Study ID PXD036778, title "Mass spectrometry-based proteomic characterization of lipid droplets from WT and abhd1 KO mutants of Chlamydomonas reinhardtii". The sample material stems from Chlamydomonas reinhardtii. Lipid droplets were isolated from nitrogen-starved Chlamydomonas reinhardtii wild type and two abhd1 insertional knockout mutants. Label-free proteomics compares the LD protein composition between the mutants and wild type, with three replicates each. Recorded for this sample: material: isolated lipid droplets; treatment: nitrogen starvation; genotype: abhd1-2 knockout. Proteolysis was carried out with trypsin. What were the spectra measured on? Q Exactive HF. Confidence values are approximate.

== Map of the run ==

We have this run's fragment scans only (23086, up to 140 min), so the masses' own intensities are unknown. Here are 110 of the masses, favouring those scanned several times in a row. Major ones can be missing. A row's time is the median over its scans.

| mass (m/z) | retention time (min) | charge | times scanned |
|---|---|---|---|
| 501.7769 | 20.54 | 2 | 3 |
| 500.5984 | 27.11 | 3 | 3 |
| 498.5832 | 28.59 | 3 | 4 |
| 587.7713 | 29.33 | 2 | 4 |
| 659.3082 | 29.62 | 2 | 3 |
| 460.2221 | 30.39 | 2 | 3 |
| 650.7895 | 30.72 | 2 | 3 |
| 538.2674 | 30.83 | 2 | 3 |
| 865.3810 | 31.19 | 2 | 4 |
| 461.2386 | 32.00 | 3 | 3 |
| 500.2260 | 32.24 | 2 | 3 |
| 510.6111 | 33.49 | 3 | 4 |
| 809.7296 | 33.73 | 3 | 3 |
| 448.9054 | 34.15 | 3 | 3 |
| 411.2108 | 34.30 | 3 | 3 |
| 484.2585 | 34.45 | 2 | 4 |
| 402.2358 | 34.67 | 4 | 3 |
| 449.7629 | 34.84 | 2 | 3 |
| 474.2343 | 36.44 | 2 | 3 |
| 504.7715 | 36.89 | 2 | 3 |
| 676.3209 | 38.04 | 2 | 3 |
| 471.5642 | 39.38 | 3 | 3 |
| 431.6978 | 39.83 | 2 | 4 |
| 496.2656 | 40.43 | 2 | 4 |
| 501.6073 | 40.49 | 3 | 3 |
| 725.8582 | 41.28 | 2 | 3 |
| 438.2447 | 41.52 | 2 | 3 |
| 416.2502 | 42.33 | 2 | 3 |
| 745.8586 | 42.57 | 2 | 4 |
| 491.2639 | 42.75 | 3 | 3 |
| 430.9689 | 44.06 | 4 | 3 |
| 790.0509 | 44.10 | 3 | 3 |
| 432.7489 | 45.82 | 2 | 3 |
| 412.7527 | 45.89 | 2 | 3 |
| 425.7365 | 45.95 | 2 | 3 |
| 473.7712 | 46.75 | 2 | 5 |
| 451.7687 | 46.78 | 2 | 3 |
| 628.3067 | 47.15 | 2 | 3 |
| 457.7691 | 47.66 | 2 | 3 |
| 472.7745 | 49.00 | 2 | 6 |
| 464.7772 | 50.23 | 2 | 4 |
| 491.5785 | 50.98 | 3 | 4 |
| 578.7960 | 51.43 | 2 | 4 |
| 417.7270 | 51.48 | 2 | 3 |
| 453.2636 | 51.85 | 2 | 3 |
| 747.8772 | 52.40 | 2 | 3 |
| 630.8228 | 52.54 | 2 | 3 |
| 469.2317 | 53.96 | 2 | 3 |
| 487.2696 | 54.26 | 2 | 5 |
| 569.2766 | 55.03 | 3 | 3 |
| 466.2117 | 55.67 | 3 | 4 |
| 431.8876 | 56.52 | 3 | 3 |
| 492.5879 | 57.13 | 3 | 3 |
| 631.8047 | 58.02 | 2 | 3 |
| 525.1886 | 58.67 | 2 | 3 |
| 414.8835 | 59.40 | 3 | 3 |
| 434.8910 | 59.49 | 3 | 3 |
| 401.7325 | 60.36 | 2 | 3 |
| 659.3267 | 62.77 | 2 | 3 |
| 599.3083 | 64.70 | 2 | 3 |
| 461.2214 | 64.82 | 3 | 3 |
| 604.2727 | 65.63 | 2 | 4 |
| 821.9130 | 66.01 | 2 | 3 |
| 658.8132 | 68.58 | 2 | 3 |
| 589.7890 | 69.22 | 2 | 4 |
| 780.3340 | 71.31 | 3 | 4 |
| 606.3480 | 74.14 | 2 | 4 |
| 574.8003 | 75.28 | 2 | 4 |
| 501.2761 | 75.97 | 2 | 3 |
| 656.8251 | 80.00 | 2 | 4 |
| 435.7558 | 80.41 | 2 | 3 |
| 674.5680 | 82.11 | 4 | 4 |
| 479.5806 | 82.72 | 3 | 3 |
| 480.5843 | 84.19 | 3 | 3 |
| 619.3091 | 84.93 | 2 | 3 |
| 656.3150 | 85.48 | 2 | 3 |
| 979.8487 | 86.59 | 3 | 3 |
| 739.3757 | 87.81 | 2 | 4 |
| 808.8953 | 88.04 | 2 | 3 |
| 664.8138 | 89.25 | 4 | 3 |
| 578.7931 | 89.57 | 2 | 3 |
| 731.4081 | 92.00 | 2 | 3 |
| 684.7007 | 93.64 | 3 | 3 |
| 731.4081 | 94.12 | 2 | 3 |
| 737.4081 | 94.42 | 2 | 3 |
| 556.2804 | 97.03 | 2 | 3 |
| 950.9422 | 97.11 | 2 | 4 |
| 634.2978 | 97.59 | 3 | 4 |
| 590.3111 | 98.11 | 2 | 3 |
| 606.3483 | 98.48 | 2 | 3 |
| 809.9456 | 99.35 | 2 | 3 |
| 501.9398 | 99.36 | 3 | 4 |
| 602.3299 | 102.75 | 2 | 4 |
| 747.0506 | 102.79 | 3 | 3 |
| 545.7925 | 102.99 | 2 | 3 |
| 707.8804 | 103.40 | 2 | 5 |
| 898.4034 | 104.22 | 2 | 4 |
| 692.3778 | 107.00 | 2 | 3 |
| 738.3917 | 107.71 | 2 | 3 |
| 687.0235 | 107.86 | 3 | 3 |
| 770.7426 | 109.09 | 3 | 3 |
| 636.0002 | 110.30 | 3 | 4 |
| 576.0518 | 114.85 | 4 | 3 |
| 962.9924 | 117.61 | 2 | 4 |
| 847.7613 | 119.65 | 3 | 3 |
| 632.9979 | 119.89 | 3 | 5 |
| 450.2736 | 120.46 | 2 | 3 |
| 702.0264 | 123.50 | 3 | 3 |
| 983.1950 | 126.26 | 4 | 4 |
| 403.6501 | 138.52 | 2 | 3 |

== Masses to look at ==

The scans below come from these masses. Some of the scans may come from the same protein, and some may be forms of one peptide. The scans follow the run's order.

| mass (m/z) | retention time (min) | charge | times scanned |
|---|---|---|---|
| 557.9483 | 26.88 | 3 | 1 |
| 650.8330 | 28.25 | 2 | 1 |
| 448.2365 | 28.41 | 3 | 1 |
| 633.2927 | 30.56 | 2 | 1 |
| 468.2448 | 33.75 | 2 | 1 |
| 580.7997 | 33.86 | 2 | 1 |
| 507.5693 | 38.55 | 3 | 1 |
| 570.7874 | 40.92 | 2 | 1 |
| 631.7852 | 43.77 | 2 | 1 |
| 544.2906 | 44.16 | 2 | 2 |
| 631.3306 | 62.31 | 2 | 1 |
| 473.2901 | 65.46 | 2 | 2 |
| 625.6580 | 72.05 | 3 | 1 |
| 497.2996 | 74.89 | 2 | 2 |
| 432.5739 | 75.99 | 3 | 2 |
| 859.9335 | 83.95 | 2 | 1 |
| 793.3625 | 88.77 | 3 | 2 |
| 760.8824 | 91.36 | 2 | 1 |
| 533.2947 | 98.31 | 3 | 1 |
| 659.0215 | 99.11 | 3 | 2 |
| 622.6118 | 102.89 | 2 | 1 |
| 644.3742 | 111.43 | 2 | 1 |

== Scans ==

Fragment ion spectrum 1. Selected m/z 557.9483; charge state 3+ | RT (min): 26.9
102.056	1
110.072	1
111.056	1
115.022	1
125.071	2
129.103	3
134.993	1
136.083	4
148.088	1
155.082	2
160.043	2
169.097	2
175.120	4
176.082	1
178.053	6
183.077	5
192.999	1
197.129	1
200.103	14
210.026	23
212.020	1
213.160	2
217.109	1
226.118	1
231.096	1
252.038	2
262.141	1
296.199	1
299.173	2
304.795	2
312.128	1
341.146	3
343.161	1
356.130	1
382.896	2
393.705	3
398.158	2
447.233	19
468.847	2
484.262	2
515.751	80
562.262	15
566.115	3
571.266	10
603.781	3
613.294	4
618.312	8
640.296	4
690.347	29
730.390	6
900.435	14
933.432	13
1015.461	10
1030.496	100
Matches:
1. AQVLTEPGADKN[Deamidated]SANR (0.95)
Source protein: SAC domain-containing protein (CHLRE_09g388750v5, A0A2K3DDN4)
Ions assigned: 1030.496 y_10, 515.751 y_10^2+, 447.233 y_4, 562.262 y_5, 200.103 b_2, 571.266 y_11-18^2+, 183.077 b_2-17, 175.120 y_1, 341.146 internal-PGAD, 299.173 b_3, 155.082 internal-PG, 213.160 internal-VL, 231.096 internal-TE, 102.056 Imm-E, 226.118 internal-PGA

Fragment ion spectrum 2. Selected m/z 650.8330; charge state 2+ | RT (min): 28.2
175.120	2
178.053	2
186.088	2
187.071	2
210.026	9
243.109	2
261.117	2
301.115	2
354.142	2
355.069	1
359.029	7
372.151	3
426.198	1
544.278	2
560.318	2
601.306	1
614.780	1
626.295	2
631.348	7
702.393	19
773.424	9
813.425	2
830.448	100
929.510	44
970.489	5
Matches:
1. ADGQVGAAATAGGVR (0.99)
Source protein: Alkyl transferase (CHLRE_06g263289v5, A0A2K3DMU4)
Ions assigned: 830.448 y_10, 929.510 y_11, 702.393 y_8, 773.424 y_9, 631.348 y_7, 372.151 b_4, 354.142 b_4-18, 560.318 y_6, 186.088 internal-GQ, 813.425 y_10-17, 175.120 y_1, 187.071 b_2, 301.115 internal-DGQ

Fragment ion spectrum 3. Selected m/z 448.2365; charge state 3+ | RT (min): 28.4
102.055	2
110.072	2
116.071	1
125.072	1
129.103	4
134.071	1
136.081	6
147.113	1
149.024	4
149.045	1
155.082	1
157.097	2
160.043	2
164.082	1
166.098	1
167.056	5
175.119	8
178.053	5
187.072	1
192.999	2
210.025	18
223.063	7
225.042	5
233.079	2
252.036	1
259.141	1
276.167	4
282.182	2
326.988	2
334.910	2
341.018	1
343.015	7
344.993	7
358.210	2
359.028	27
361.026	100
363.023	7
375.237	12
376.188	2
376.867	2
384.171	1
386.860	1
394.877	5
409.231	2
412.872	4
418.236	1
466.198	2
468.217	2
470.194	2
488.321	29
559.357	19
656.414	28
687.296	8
Matches:
1. ADKDQEPALVTR (0.99)
Source protein: Glycerol-3-phosphate acyltransferase (CHLRE_06g273250v5, H9CTH0)
Ions assigned: 488.321 y_4, 656.414 y_6, 559.357 y_5, 375.237 y_3, 175.119 y_1, 687.296 b_6, 276.167 y_2, 358.210 y_3-17, 102.055 Imm-E, 282.182 internal-PAL, 187.072 b_2, 259.141 y_2-17

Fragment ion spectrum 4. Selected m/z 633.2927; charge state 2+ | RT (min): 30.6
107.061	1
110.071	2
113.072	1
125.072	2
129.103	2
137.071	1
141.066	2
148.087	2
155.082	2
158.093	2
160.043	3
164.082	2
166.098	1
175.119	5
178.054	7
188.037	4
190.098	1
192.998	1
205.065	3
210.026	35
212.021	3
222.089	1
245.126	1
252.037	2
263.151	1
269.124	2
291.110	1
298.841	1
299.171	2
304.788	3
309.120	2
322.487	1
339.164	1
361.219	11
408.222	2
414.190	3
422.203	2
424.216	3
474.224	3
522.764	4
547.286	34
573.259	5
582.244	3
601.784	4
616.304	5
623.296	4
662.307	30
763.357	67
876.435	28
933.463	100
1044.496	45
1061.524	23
Matches:
1. GM[Oxidation]QGLTDADVSR (0.99)
Source protein: Uncharacterized protein (CHLRE_17g705000v5, A8IPQ9)
Ions assigned: 933.463 y_9, 763.357 y_7, 1044.496 y_10-17, 547.286 y_5, 662.307 y_6, 876.435 y_8, 1061.524 y_10, 361.219 y_3, 175.119 y_1, 205.065 b_2, 141.066 b_2-64, 158.093 y_1-17, 299.171 internal-QGL, 269.124 b_3-64, 245.126 y_2-17

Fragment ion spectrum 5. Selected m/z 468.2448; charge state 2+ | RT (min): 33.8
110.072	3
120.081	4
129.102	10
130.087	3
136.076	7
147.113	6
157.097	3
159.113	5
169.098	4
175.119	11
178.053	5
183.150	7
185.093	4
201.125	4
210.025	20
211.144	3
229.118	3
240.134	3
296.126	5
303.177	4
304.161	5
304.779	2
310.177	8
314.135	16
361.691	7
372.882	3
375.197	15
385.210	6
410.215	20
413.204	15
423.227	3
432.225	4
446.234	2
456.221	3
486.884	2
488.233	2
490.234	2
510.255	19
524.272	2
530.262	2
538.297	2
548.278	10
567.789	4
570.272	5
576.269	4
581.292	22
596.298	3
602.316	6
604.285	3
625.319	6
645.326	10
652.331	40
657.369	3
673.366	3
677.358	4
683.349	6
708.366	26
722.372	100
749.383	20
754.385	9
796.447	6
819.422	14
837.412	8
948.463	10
Matches:
1. VSPAASFEK (0.99)
Source protein: Acyl carrier protein (CHLRE_16g673109v5, Q6UKY4)
Ions assigned: 652.331 y_6, 581.292 y_5, 749.383 y_7, 510.255 y_4, 375.197 y_7^2+, 129.102 y_1-18, 147.113 y_1, 159.113 a_2, 120.081 Imm-F, 169.098 b_2-18, 240.134 internal-PAA, 130.087 y_1-17, 423.227 y_3
Probably mixed in: LPPSEVYK (2+, m/z 466.76): 211.144 b_2, 310.177 y_2, 524.272 b_5, 625.319 y_5, 722.372 y_6, 819.422 y_7

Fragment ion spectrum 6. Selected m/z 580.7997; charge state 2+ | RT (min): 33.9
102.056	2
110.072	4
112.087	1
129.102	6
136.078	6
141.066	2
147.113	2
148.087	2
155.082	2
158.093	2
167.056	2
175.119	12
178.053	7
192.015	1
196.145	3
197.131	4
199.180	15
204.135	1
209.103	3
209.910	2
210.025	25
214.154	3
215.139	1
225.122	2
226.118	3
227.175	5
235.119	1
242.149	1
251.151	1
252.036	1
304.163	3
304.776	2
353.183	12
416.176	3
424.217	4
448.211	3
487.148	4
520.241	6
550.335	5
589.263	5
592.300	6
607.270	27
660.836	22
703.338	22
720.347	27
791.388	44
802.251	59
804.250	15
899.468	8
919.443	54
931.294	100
Matches:
1. QLQALSSEER (0.99)
Source protein: glutamate-5-semialdehyde dehydrogenase (CHLRE_03g146527v5, A0A2K3DVH9)
Ions assigned: 919.443 y_8, 791.388 y_7, 720.347 y_6, 607.270 y_5, 703.338 y_6-17, 353.183 b_3-17, 175.119 y_1, 520.241 y_4, 589.263 y_5-18, 424.217 b_4-17, 416.176 y_3-17, 304.163 y_2, 214.154 a_2, 225.122 b_2-17, 102.056 Imm-E, 158.093 y_1-17, 242.149 b_2, 112.087 Imm-R-17

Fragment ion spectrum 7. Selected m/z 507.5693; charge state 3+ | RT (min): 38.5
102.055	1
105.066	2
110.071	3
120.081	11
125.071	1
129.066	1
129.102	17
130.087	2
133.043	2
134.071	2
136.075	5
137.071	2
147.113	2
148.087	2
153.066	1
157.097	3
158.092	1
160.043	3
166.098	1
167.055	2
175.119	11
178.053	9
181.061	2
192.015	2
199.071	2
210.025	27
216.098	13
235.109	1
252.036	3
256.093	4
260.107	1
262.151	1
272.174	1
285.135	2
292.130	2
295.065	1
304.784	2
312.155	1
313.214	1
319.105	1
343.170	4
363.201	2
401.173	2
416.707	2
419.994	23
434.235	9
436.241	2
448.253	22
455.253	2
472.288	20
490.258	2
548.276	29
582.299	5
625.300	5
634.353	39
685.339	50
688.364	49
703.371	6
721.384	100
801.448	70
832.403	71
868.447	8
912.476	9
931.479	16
Matches:
1. GVDSAC[Carbamidomethyl]VFHNASTR (0.99)
Source protein: glutamate-5-semialdehyde dehydrogenase (CHLRE_03g146527v5, A0A2K3DVH9)
Ions assigned: 832.403 y_7, 685.339 y_6, 548.276 y_5, 129.102 a_2, 931.479 y_8, 175.119 y_1, 120.081 Imm-F, 434.235 y_4, 625.300 y_11^2+, 343.170 y_6^2+, 157.097 b_2, 110.071 Imm-H, 363.201 y_3, 416.707 y_7^2+, 133.043 Imm-C(cam), 158.092 y_1-17, 319.105 internal-SAC[Carbamidomethyl]

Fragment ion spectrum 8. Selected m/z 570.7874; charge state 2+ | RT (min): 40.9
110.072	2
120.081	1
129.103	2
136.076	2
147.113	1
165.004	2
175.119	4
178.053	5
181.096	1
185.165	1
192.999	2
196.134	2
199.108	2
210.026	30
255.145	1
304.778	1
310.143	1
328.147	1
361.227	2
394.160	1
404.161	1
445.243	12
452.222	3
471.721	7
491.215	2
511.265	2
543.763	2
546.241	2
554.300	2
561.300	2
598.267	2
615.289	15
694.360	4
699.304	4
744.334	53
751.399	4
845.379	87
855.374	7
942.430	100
Matches:
1. VVPTEYYNR (0.99)
Source protein: Uncharacterized protein (CHLRE_08g358579v5, A0A2K3DGA3)
Ions assigned: 942.430 y_7, 845.379 y_6, 744.334 y_5, 615.289 y_4, 471.721 y_7^2+, 175.119 y_1, 452.222 y_3, 598.267 y_4-17, 136.076 Imm-Y, 199.108 internal-PT, 491.215 internal-PTEY, 394.160 internal-TEY, 181.096 internal-PT-18

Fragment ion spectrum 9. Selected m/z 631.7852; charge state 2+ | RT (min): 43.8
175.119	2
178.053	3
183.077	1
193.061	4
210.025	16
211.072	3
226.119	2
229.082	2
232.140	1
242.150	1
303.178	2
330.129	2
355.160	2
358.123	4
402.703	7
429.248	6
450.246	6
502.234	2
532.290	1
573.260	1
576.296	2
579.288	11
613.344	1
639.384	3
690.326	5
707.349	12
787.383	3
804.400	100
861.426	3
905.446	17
Matches:
1. [Acetyl]-EGETPQEFAGR (0.85)
2. something else (0.15)
Source protein: Glycerol-3-phosphate acyltransferase (CHLRE_06g273250v5, H9CTH0)
Ions assigned: 804.400 y_7, 905.446 y_8, 707.349 y_6, 579.288 y_5, 402.703 y_7^2+, 450.246 y_4, 690.326 y_6-17, 358.123 b_3, 211.072 b_2-18, 229.082 b_2, 226.119 internal-PQ, 330.129 a_3, 175.119 y_1, 303.178 y_3, 355.160 internal-PQE, 232.140 y_2

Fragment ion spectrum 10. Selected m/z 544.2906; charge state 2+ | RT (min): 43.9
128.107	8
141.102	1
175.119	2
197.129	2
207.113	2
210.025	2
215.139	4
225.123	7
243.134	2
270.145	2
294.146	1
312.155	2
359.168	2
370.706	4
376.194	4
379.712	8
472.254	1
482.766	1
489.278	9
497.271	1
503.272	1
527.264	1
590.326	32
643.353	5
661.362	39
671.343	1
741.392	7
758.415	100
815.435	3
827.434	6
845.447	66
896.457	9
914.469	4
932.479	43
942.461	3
Matches:
1. ELDLQLNSR (0.99)
Source protein: NER endonuclease (UVS9, A0A0U2Q5E3)
Ions assigned: 845.447 y_7, 489.278 y_4, 225.123 b_2-18, 827.434 y_7-18, 215.139 a_2, 376.194 y_3, 243.134 b_2, 359.168 y_3-17, 175.119 y_1, 472.254 y_4-17

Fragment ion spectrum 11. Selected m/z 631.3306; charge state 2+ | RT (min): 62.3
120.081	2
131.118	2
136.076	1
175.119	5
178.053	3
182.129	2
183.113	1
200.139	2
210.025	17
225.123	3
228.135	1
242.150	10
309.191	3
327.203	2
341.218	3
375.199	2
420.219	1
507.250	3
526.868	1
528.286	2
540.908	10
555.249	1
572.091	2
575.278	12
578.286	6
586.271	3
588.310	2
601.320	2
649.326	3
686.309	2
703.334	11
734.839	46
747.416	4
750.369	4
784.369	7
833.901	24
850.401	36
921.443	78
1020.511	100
Matches:
1. LQVAFQAEAER (0.99)
Source protein: SAC domain-containing protein (CHLRE_09g388750v5, A0A2K3DDN4)
Ions assigned: 1020.511 y_9, 921.443 y_8, 850.401 y_7, 575.278 y_5, 703.334 y_6, 242.150 b_2, 175.119 y_1, 341.218 b_3, 225.123 b_2-17, 686.309 y_6-17, 200.139 internal-QV-28, 375.199 y_3, 120.081 Imm-F, 228.135 internal-QV

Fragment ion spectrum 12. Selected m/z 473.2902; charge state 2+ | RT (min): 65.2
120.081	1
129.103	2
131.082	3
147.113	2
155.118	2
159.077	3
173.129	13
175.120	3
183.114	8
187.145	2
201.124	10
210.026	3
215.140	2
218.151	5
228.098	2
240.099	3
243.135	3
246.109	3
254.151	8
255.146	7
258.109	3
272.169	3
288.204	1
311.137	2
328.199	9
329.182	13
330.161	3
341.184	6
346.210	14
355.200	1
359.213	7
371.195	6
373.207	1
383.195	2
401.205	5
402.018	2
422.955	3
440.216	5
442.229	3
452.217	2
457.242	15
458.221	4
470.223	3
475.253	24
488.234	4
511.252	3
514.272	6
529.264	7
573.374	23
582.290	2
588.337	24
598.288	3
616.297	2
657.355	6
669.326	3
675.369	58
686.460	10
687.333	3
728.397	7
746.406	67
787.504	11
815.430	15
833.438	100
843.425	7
Matches:
1. SATLTLIAR (0.90)
Source protein: SAC domain-containing protein (CHLRE_09g388750v5, A0A2K3DDN4)
Ions assigned: 573.374 y_5, 787.504 y_7, 686.460 y_6, 159.077 b_2, 131.082 a_2, 175.120 y_1, 373.207 b_4, 355.200 b_4-18

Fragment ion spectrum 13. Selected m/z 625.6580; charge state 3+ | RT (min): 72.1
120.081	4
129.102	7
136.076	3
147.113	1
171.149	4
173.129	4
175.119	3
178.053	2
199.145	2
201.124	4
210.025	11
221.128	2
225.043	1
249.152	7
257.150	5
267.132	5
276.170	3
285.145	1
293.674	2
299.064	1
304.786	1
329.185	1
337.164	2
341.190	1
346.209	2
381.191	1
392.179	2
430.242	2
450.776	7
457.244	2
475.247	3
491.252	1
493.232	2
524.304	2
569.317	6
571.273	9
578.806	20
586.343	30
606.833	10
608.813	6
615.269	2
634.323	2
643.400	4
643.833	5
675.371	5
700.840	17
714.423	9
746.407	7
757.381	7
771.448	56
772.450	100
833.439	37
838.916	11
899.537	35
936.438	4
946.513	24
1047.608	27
Matches:
1. VVYLDEPSTGLDPASRR (0.90)
Source protein: ABC transporter domain-containing protein (CHLRE_14g618400v5, A0A2K3CXR7)
Ions assigned: 586.343 y_5, 578.806 y_11^2+, 700.840 y_13^2+, 838.916 y_15^2+, 571.273 internal-PSTGLD, 757.381 y_14^2+, 569.317 y_5-17, 171.149 a_2, 175.119 y_1, 136.076 Imm-Y, 392.179 internal-YLD, 199.145 b_2, 634.323 y_12-18^2+, 293.674 y_5^2+, 491.252 internal-VYLD

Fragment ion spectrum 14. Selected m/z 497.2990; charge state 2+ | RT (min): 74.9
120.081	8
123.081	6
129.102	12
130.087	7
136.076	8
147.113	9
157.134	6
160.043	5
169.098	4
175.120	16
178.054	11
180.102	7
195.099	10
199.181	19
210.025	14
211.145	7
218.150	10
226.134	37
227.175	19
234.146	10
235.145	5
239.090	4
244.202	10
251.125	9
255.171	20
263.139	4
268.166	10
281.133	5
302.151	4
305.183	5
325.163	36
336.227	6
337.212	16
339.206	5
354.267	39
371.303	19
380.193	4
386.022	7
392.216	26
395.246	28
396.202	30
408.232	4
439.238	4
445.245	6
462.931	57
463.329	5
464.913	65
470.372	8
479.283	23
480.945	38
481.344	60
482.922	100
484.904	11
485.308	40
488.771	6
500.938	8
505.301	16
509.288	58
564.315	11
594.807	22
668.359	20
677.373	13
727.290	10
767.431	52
Matches:
1. LLVYLSASK (0.90)
Source protein: glutamate-5-semialdehyde dehydrogenase (CHLRE_03g146527v5, A0A2K3DVH9)
Ions assigned: 767.431 y_7, 392.216 y_4, 668.359 y_6, 227.175 b_2, 199.181 a_2, 505.301 y_5, 129.102 y_1-18, 234.146 y_2, 147.113 y_1, 136.076 Imm-Y, 130.087 y_1-17, 305.183 y_3

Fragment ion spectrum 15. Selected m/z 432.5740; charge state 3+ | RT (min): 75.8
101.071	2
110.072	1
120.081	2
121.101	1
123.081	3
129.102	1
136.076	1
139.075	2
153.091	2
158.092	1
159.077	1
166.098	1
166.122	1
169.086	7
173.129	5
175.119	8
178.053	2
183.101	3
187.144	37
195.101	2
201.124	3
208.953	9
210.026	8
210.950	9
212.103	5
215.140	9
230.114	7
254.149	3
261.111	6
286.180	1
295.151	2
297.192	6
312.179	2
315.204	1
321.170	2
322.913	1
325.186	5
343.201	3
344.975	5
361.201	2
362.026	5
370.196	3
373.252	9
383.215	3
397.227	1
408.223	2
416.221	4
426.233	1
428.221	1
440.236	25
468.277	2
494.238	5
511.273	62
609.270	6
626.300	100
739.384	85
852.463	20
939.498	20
Matches:
1. TLAASLLDAGAHR (0.99)
Source protein: SAC domain-containing protein (CHLRE_09g388750v5, A0A2K3DDN4)
Ions assigned: 626.300 y_6, 739.384 y_7, 511.273 y_5, 187.144 a_2, 440.236 y_4, 852.463 y_8, 939.498 y_9, 215.140 b_2, 175.119 y_1, 230.114 internal-AAS, 609.270 y_6-17, 173.129 internal-SL-28, 212.103 internal-AAS-18, 383.215 y_3, 370.196 y_7^2+, 201.124 internal-SL, 312.179 y_2, 295.151 y_2-17, 426.233 b_5-18, 286.180 b_3, 158.092 y_1-17, 159.077 internal-AS, 110.072 Imm-H

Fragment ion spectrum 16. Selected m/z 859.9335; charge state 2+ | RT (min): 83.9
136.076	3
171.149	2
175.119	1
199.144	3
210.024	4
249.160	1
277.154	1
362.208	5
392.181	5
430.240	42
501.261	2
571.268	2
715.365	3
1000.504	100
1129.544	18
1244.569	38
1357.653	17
Relative to scan 13, the neutral mass is about 156.10 Da lighter. Recurring here: scan 13's b_2 and y_1. Moved by the same mass: that scan's y_5 to 430.240 (y_4 here).
Matches:
1. VVYLDEPSTGLDPASR (0.99)
Source protein: ABC transporter domain-containing protein (CHLRE_14g618400v5, A0A2K3CXR7)
Ions assigned: 1000.504 y_10, 430.240 y_4, 1244.569 y_12, 1129.544 y_11, 1357.653 y_13, 392.181 internal-YLD, 362.208 b_3, 199.144 b_2, 715.365 y_7, 136.076 Imm-Y, 171.149 a_2, 571.268 internal-PSTGLD, 249.160 internal-YL-28, 277.154 internal-YL, 175.119 y_1

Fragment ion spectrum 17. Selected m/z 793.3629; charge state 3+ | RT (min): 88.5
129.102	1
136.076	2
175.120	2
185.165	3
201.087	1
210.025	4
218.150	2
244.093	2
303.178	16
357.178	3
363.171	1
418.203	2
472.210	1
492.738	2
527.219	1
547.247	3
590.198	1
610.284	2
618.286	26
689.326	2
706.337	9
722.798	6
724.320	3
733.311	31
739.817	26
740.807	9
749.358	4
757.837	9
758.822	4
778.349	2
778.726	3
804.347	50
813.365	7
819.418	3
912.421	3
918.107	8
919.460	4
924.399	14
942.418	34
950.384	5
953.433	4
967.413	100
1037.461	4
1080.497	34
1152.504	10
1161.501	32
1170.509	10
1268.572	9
Matches:
1. EGPTKDNAEIDQLYADAEDQR (0.99)
Source protein: Glycerol-3-phosphate acyltransferase (CHLRE_06g273250v5, H9CTH0)
Ions assigned: 967.413 y_8, 804.347 y_7, 1080.497 y_9, 942.418 b_9, 733.311 y_6, 618.286 y_5, 303.178 y_2, 924.399 b_9-18, 1152.504 b_11-18, 706.337 b_13^2+, 813.365 b_8, 950.384 y_8-17, 724.320 b_7-18, 357.178 internal-IDQ, 547.247 y_4, 244.093 internal-DQ, 136.076 Imm-Y, 610.284 b_6-18, 175.120 y_1, 418.203 y_3, 201.087 internal-AE

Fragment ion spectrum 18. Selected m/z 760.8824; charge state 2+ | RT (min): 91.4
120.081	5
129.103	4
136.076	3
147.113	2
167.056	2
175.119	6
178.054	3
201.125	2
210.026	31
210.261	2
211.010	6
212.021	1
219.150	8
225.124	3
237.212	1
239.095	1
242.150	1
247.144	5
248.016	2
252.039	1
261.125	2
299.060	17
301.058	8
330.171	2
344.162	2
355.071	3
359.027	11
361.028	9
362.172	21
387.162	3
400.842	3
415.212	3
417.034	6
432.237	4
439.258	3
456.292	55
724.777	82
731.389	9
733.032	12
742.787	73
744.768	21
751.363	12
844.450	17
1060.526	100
Matches:
1. FVDVSESSVDPLAR (0.90)
Source protein: THIF-type NAD/FAD binding fold domain-containing protein (CHLRE_03g159400v5, A0A2K3DW95)
Ions assigned: 1060.526 y_10, 456.292 y_4, 362.172 b_3, 844.450 y_8, 219.150 a_2, 175.119 y_1, 120.081 Imm-F, 247.144 b_2, 344.162 b_3-18

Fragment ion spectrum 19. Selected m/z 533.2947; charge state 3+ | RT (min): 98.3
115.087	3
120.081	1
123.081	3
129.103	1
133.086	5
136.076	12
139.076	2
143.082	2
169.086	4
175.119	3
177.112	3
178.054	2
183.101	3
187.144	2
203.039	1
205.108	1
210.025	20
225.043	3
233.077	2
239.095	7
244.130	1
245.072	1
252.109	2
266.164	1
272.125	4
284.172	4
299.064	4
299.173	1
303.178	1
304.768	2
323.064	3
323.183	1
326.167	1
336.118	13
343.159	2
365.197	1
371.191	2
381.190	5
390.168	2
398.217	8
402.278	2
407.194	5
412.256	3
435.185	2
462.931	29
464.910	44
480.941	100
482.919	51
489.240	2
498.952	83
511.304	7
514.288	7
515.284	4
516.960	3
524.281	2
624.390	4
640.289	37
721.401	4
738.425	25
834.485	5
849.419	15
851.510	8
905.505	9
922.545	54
Matches:
1. AAYGDVVAINLINHK (0.99)
Source protein: SAC domain-containing protein (CHLRE_09g388750v5, A0A2K3DDN4)
Ions assigned: 922.545 y_8, 738.425 y_6, 336.118 internal-YGD, 136.076 Imm-Y, 905.505 y_8-17, 851.510 y_7, 398.217 y_3, 511.304 y_4, 381.190 y_3-17, 834.485 y_7-17, 624.390 y_5, 284.172 y_2, 272.125 internal-GDV, 721.401 y_6-17, 115.087 a_2, 412.256 internal-AINL, 143.082 b_2, 435.185 internal-YGDV, 371.191 internal-GDVV, 365.197 internal-INH, 129.103 y_1-18, 266.164 y_2-18, 299.173 internal-AIN

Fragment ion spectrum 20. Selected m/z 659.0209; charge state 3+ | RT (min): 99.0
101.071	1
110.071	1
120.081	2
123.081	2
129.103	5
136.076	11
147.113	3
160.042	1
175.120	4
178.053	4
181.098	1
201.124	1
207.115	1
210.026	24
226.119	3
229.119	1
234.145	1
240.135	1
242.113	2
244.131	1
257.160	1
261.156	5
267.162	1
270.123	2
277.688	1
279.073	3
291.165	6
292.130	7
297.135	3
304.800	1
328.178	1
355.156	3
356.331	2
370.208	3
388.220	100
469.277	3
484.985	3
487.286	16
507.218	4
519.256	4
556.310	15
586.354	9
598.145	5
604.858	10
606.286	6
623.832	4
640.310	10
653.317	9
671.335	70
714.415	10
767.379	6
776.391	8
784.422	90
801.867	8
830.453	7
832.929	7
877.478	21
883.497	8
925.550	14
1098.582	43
Matches:
1. KQDAIDLVSGAYQVVPGSK (0.99)
Source protein: SAC domain-containing protein (CHLRE_09g388750v5, A0A2K3DDN4)
Ions assigned: 388.220 y_4, 784.422 b_7, 671.335 b_6, 1098.582 b_11, 877.478 y_8, 487.286 y_5, 556.310 b_5, 136.076 Imm-Y, 714.415 y_7, 586.354 y_6, 883.497 b_8, 292.130 internal-YQ, 291.165 y_3, 129.103 y_1-18, 370.208 y_4-18, 226.119 internal-VSG-18, 147.113 y_1, 469.277 y_5-18, 242.113 internal-PGS, 120.081 b_2-18^2+, 257.160 b_2, 240.135 b_2-17, 229.119 internal-ID, 244.131 internal-VSG, 101.071 Imm-Q, 201.124 internal-ID-28, 234.145 y_2

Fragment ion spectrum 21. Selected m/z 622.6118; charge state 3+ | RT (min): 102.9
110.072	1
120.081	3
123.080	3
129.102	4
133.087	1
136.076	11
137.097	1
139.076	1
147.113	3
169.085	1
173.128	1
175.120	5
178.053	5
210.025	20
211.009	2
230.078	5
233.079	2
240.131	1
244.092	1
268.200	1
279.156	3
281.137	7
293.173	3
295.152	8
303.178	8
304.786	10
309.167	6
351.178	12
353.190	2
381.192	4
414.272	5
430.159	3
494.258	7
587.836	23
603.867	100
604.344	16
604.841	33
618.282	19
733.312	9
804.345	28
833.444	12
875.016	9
Compared with scan 17, the neutral mass is about 512.25 Da lighter. Recurring here: scan 17's y_1, y_2, y_5, y_6 and y_7. Moved by the same mass: scan 17's b_9 to 430.159 (b_4 here).
Matches:
1. DNAEIDQLYADAEDQR (0.90)
Source protein: Glycerol-3-phosphate acyltransferase (CHLRE_06g273250v5, H9CTH0)
Ions assigned: 804.345 y_7, 618.282 y_5, 136.076 Imm-Y, 733.312 y_6, 303.178 y_2, 175.120 y_1, 230.078 b_2, 430.159 b_4

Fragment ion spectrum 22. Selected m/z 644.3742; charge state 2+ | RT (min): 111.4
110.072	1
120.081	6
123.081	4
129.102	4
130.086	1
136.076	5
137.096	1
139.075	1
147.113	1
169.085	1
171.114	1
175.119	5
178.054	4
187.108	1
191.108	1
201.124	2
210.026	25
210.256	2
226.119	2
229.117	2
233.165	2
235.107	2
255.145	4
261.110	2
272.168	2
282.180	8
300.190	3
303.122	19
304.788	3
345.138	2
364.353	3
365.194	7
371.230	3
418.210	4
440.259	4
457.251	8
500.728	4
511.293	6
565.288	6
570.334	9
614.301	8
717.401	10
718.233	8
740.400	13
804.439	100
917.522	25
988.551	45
Matches:
1. LSVAISFIGQPR (0.99)
Source protein: ABC transporter domain-containing protein (CHLRE_14g618400v5, A0A2K3CXR7)
Ions assigned: 804.439 y_7, 988.551 y_9, 917.522 y_8, 717.401 y_6, 570.334 y_5, 457.251 y_4, 282.180 b_3-18, 120.081 Imm-F, 175.119 y_1, 255.145 y_2-17, 300.190 b_3, 371.230 b_4, 201.124 b_2, 226.119 internal-QP, 272.168 y_2, 235.107 internal-SF, 171.114 internal-VA, 187.108 internal-SV

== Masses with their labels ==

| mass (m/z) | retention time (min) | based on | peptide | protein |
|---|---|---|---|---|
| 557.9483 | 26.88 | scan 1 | AQVLTEPGADKN[Deamidated]SANR | SAC domain-containing protein (A0A2K3DDN4) |
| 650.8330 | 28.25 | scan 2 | ADGQVGAAATAGGVR | Alkyl transferase (A0A2K3DMU4) |
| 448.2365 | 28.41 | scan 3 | ADKDQEPALVTR | Glycerol-3-phosphate acyltransferase (H9CTH0) |
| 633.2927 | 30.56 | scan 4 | GM[Oxidation]QGLTDADVSR | Uncharacterized protein (A8IPQ9) |
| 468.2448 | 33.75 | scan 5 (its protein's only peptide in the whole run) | VSPAASFEK | Acyl carrier protein (Q6UKY4) (rests on one peptide) |
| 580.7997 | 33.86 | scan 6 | QLQALSSEER | glutamate-5-semialdehyde dehydrogenase (A0A2K3DVH9) |
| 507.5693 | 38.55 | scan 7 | GVDSAC[Carbamidomethyl]VFHNASTR | glutamate-5-semialdehyde dehydrogenase (A0A2K3DVH9) |
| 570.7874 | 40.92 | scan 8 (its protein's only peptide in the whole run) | VVPTEYYNR | Uncharacterized protein (A0A2K3DGA3) (rests on one peptide) |
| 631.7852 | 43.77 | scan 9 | [Acetyl]-EGETPQEFAGR | Glycerol-3-phosphate acyltransferase (H9CTH0) |
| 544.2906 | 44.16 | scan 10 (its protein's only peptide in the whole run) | ELDLQLNSR | UVS9 (rests on one peptide) |
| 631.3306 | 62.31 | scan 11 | LQVAFQAEAER | SAC domain-containing protein (A0A2K3DDN4) |
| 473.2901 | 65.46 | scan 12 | SATLTLIAR | SAC domain-containing protein (A0A2K3DDN4) |
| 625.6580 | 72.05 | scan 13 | VVYLDEPSTGLDPASRR | ABC transporter domain-containing protein (A0A2K3CXR7) |
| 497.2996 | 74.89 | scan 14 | LLVYLSASK | glutamate-5-semialdehyde dehydrogenase (A0A2K3DVH9) |
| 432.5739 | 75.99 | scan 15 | TLAASLLDAGAHR | SAC domain-containing protein (A0A2K3DDN4) |
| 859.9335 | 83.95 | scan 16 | VVYLDEPSTGLDPASR | ABC transporter domain-containing protein (A0A2K3CXR7) |
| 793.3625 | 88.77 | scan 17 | EGPTKDNAEIDQLYADAEDQR | Glycerol-3-phosphate acyltransferase (H9CTH0) |
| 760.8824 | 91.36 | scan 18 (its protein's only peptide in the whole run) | FVDVSESSVDPLAR | THIF-type NAD/FAD binding fold domain-containing protein (A0A2K3DW95) (rests on one peptide) |
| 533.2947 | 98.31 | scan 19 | AAYGDVVAINLINHK | SAC domain-containing protein (A0A2K3DDN4) |
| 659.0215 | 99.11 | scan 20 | KQDAIDLVSGAYQVVPGSK | SAC domain-containing protein (A0A2K3DDN4) |
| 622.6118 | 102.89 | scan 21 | DNAEIDQLYADAEDQR | Glycerol-3-phosphate acyltransferase (H9CTH0) |
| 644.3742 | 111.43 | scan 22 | LSVAISFIGQPR | ABC transporter domain-containing protein (A0A2K3CXR7) |

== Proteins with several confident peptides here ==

- Scans 1, 11, 12, 15, 19 and 20: 6 peptides of SAC domain-containing protein (CHLRE_09g388750v5, A0A2K3DDN4). These scans cover residues 101-116, 179-191, 214-222, 307-321, 327-337 and 508-526 of its 640 residues.
- Scans 3, 9, 17 and 21: 4 peptides of Glycerol-3-phosphate acyltransferase (CHLRE_06g273250v5, H9CTH0). These scans cover residues 36-68 and 351-361 of its 456 residues.
- Scans 6, 7 and 14: 3 peptides of glutamate-5-semialdehyde dehydrogenase (CHLRE_03g146527v5, A0A2K3DVH9). These scans cover residues 117-125, 226-235 and 559-572 of its 664 residues.
- Scans 13, 16 and 22: 3 peptides of ABC transporter domain-containing protein (CHLRE_14g618400v5, A0A2K3CXR7). These scans cover residues 860-888 of its 1034 residues.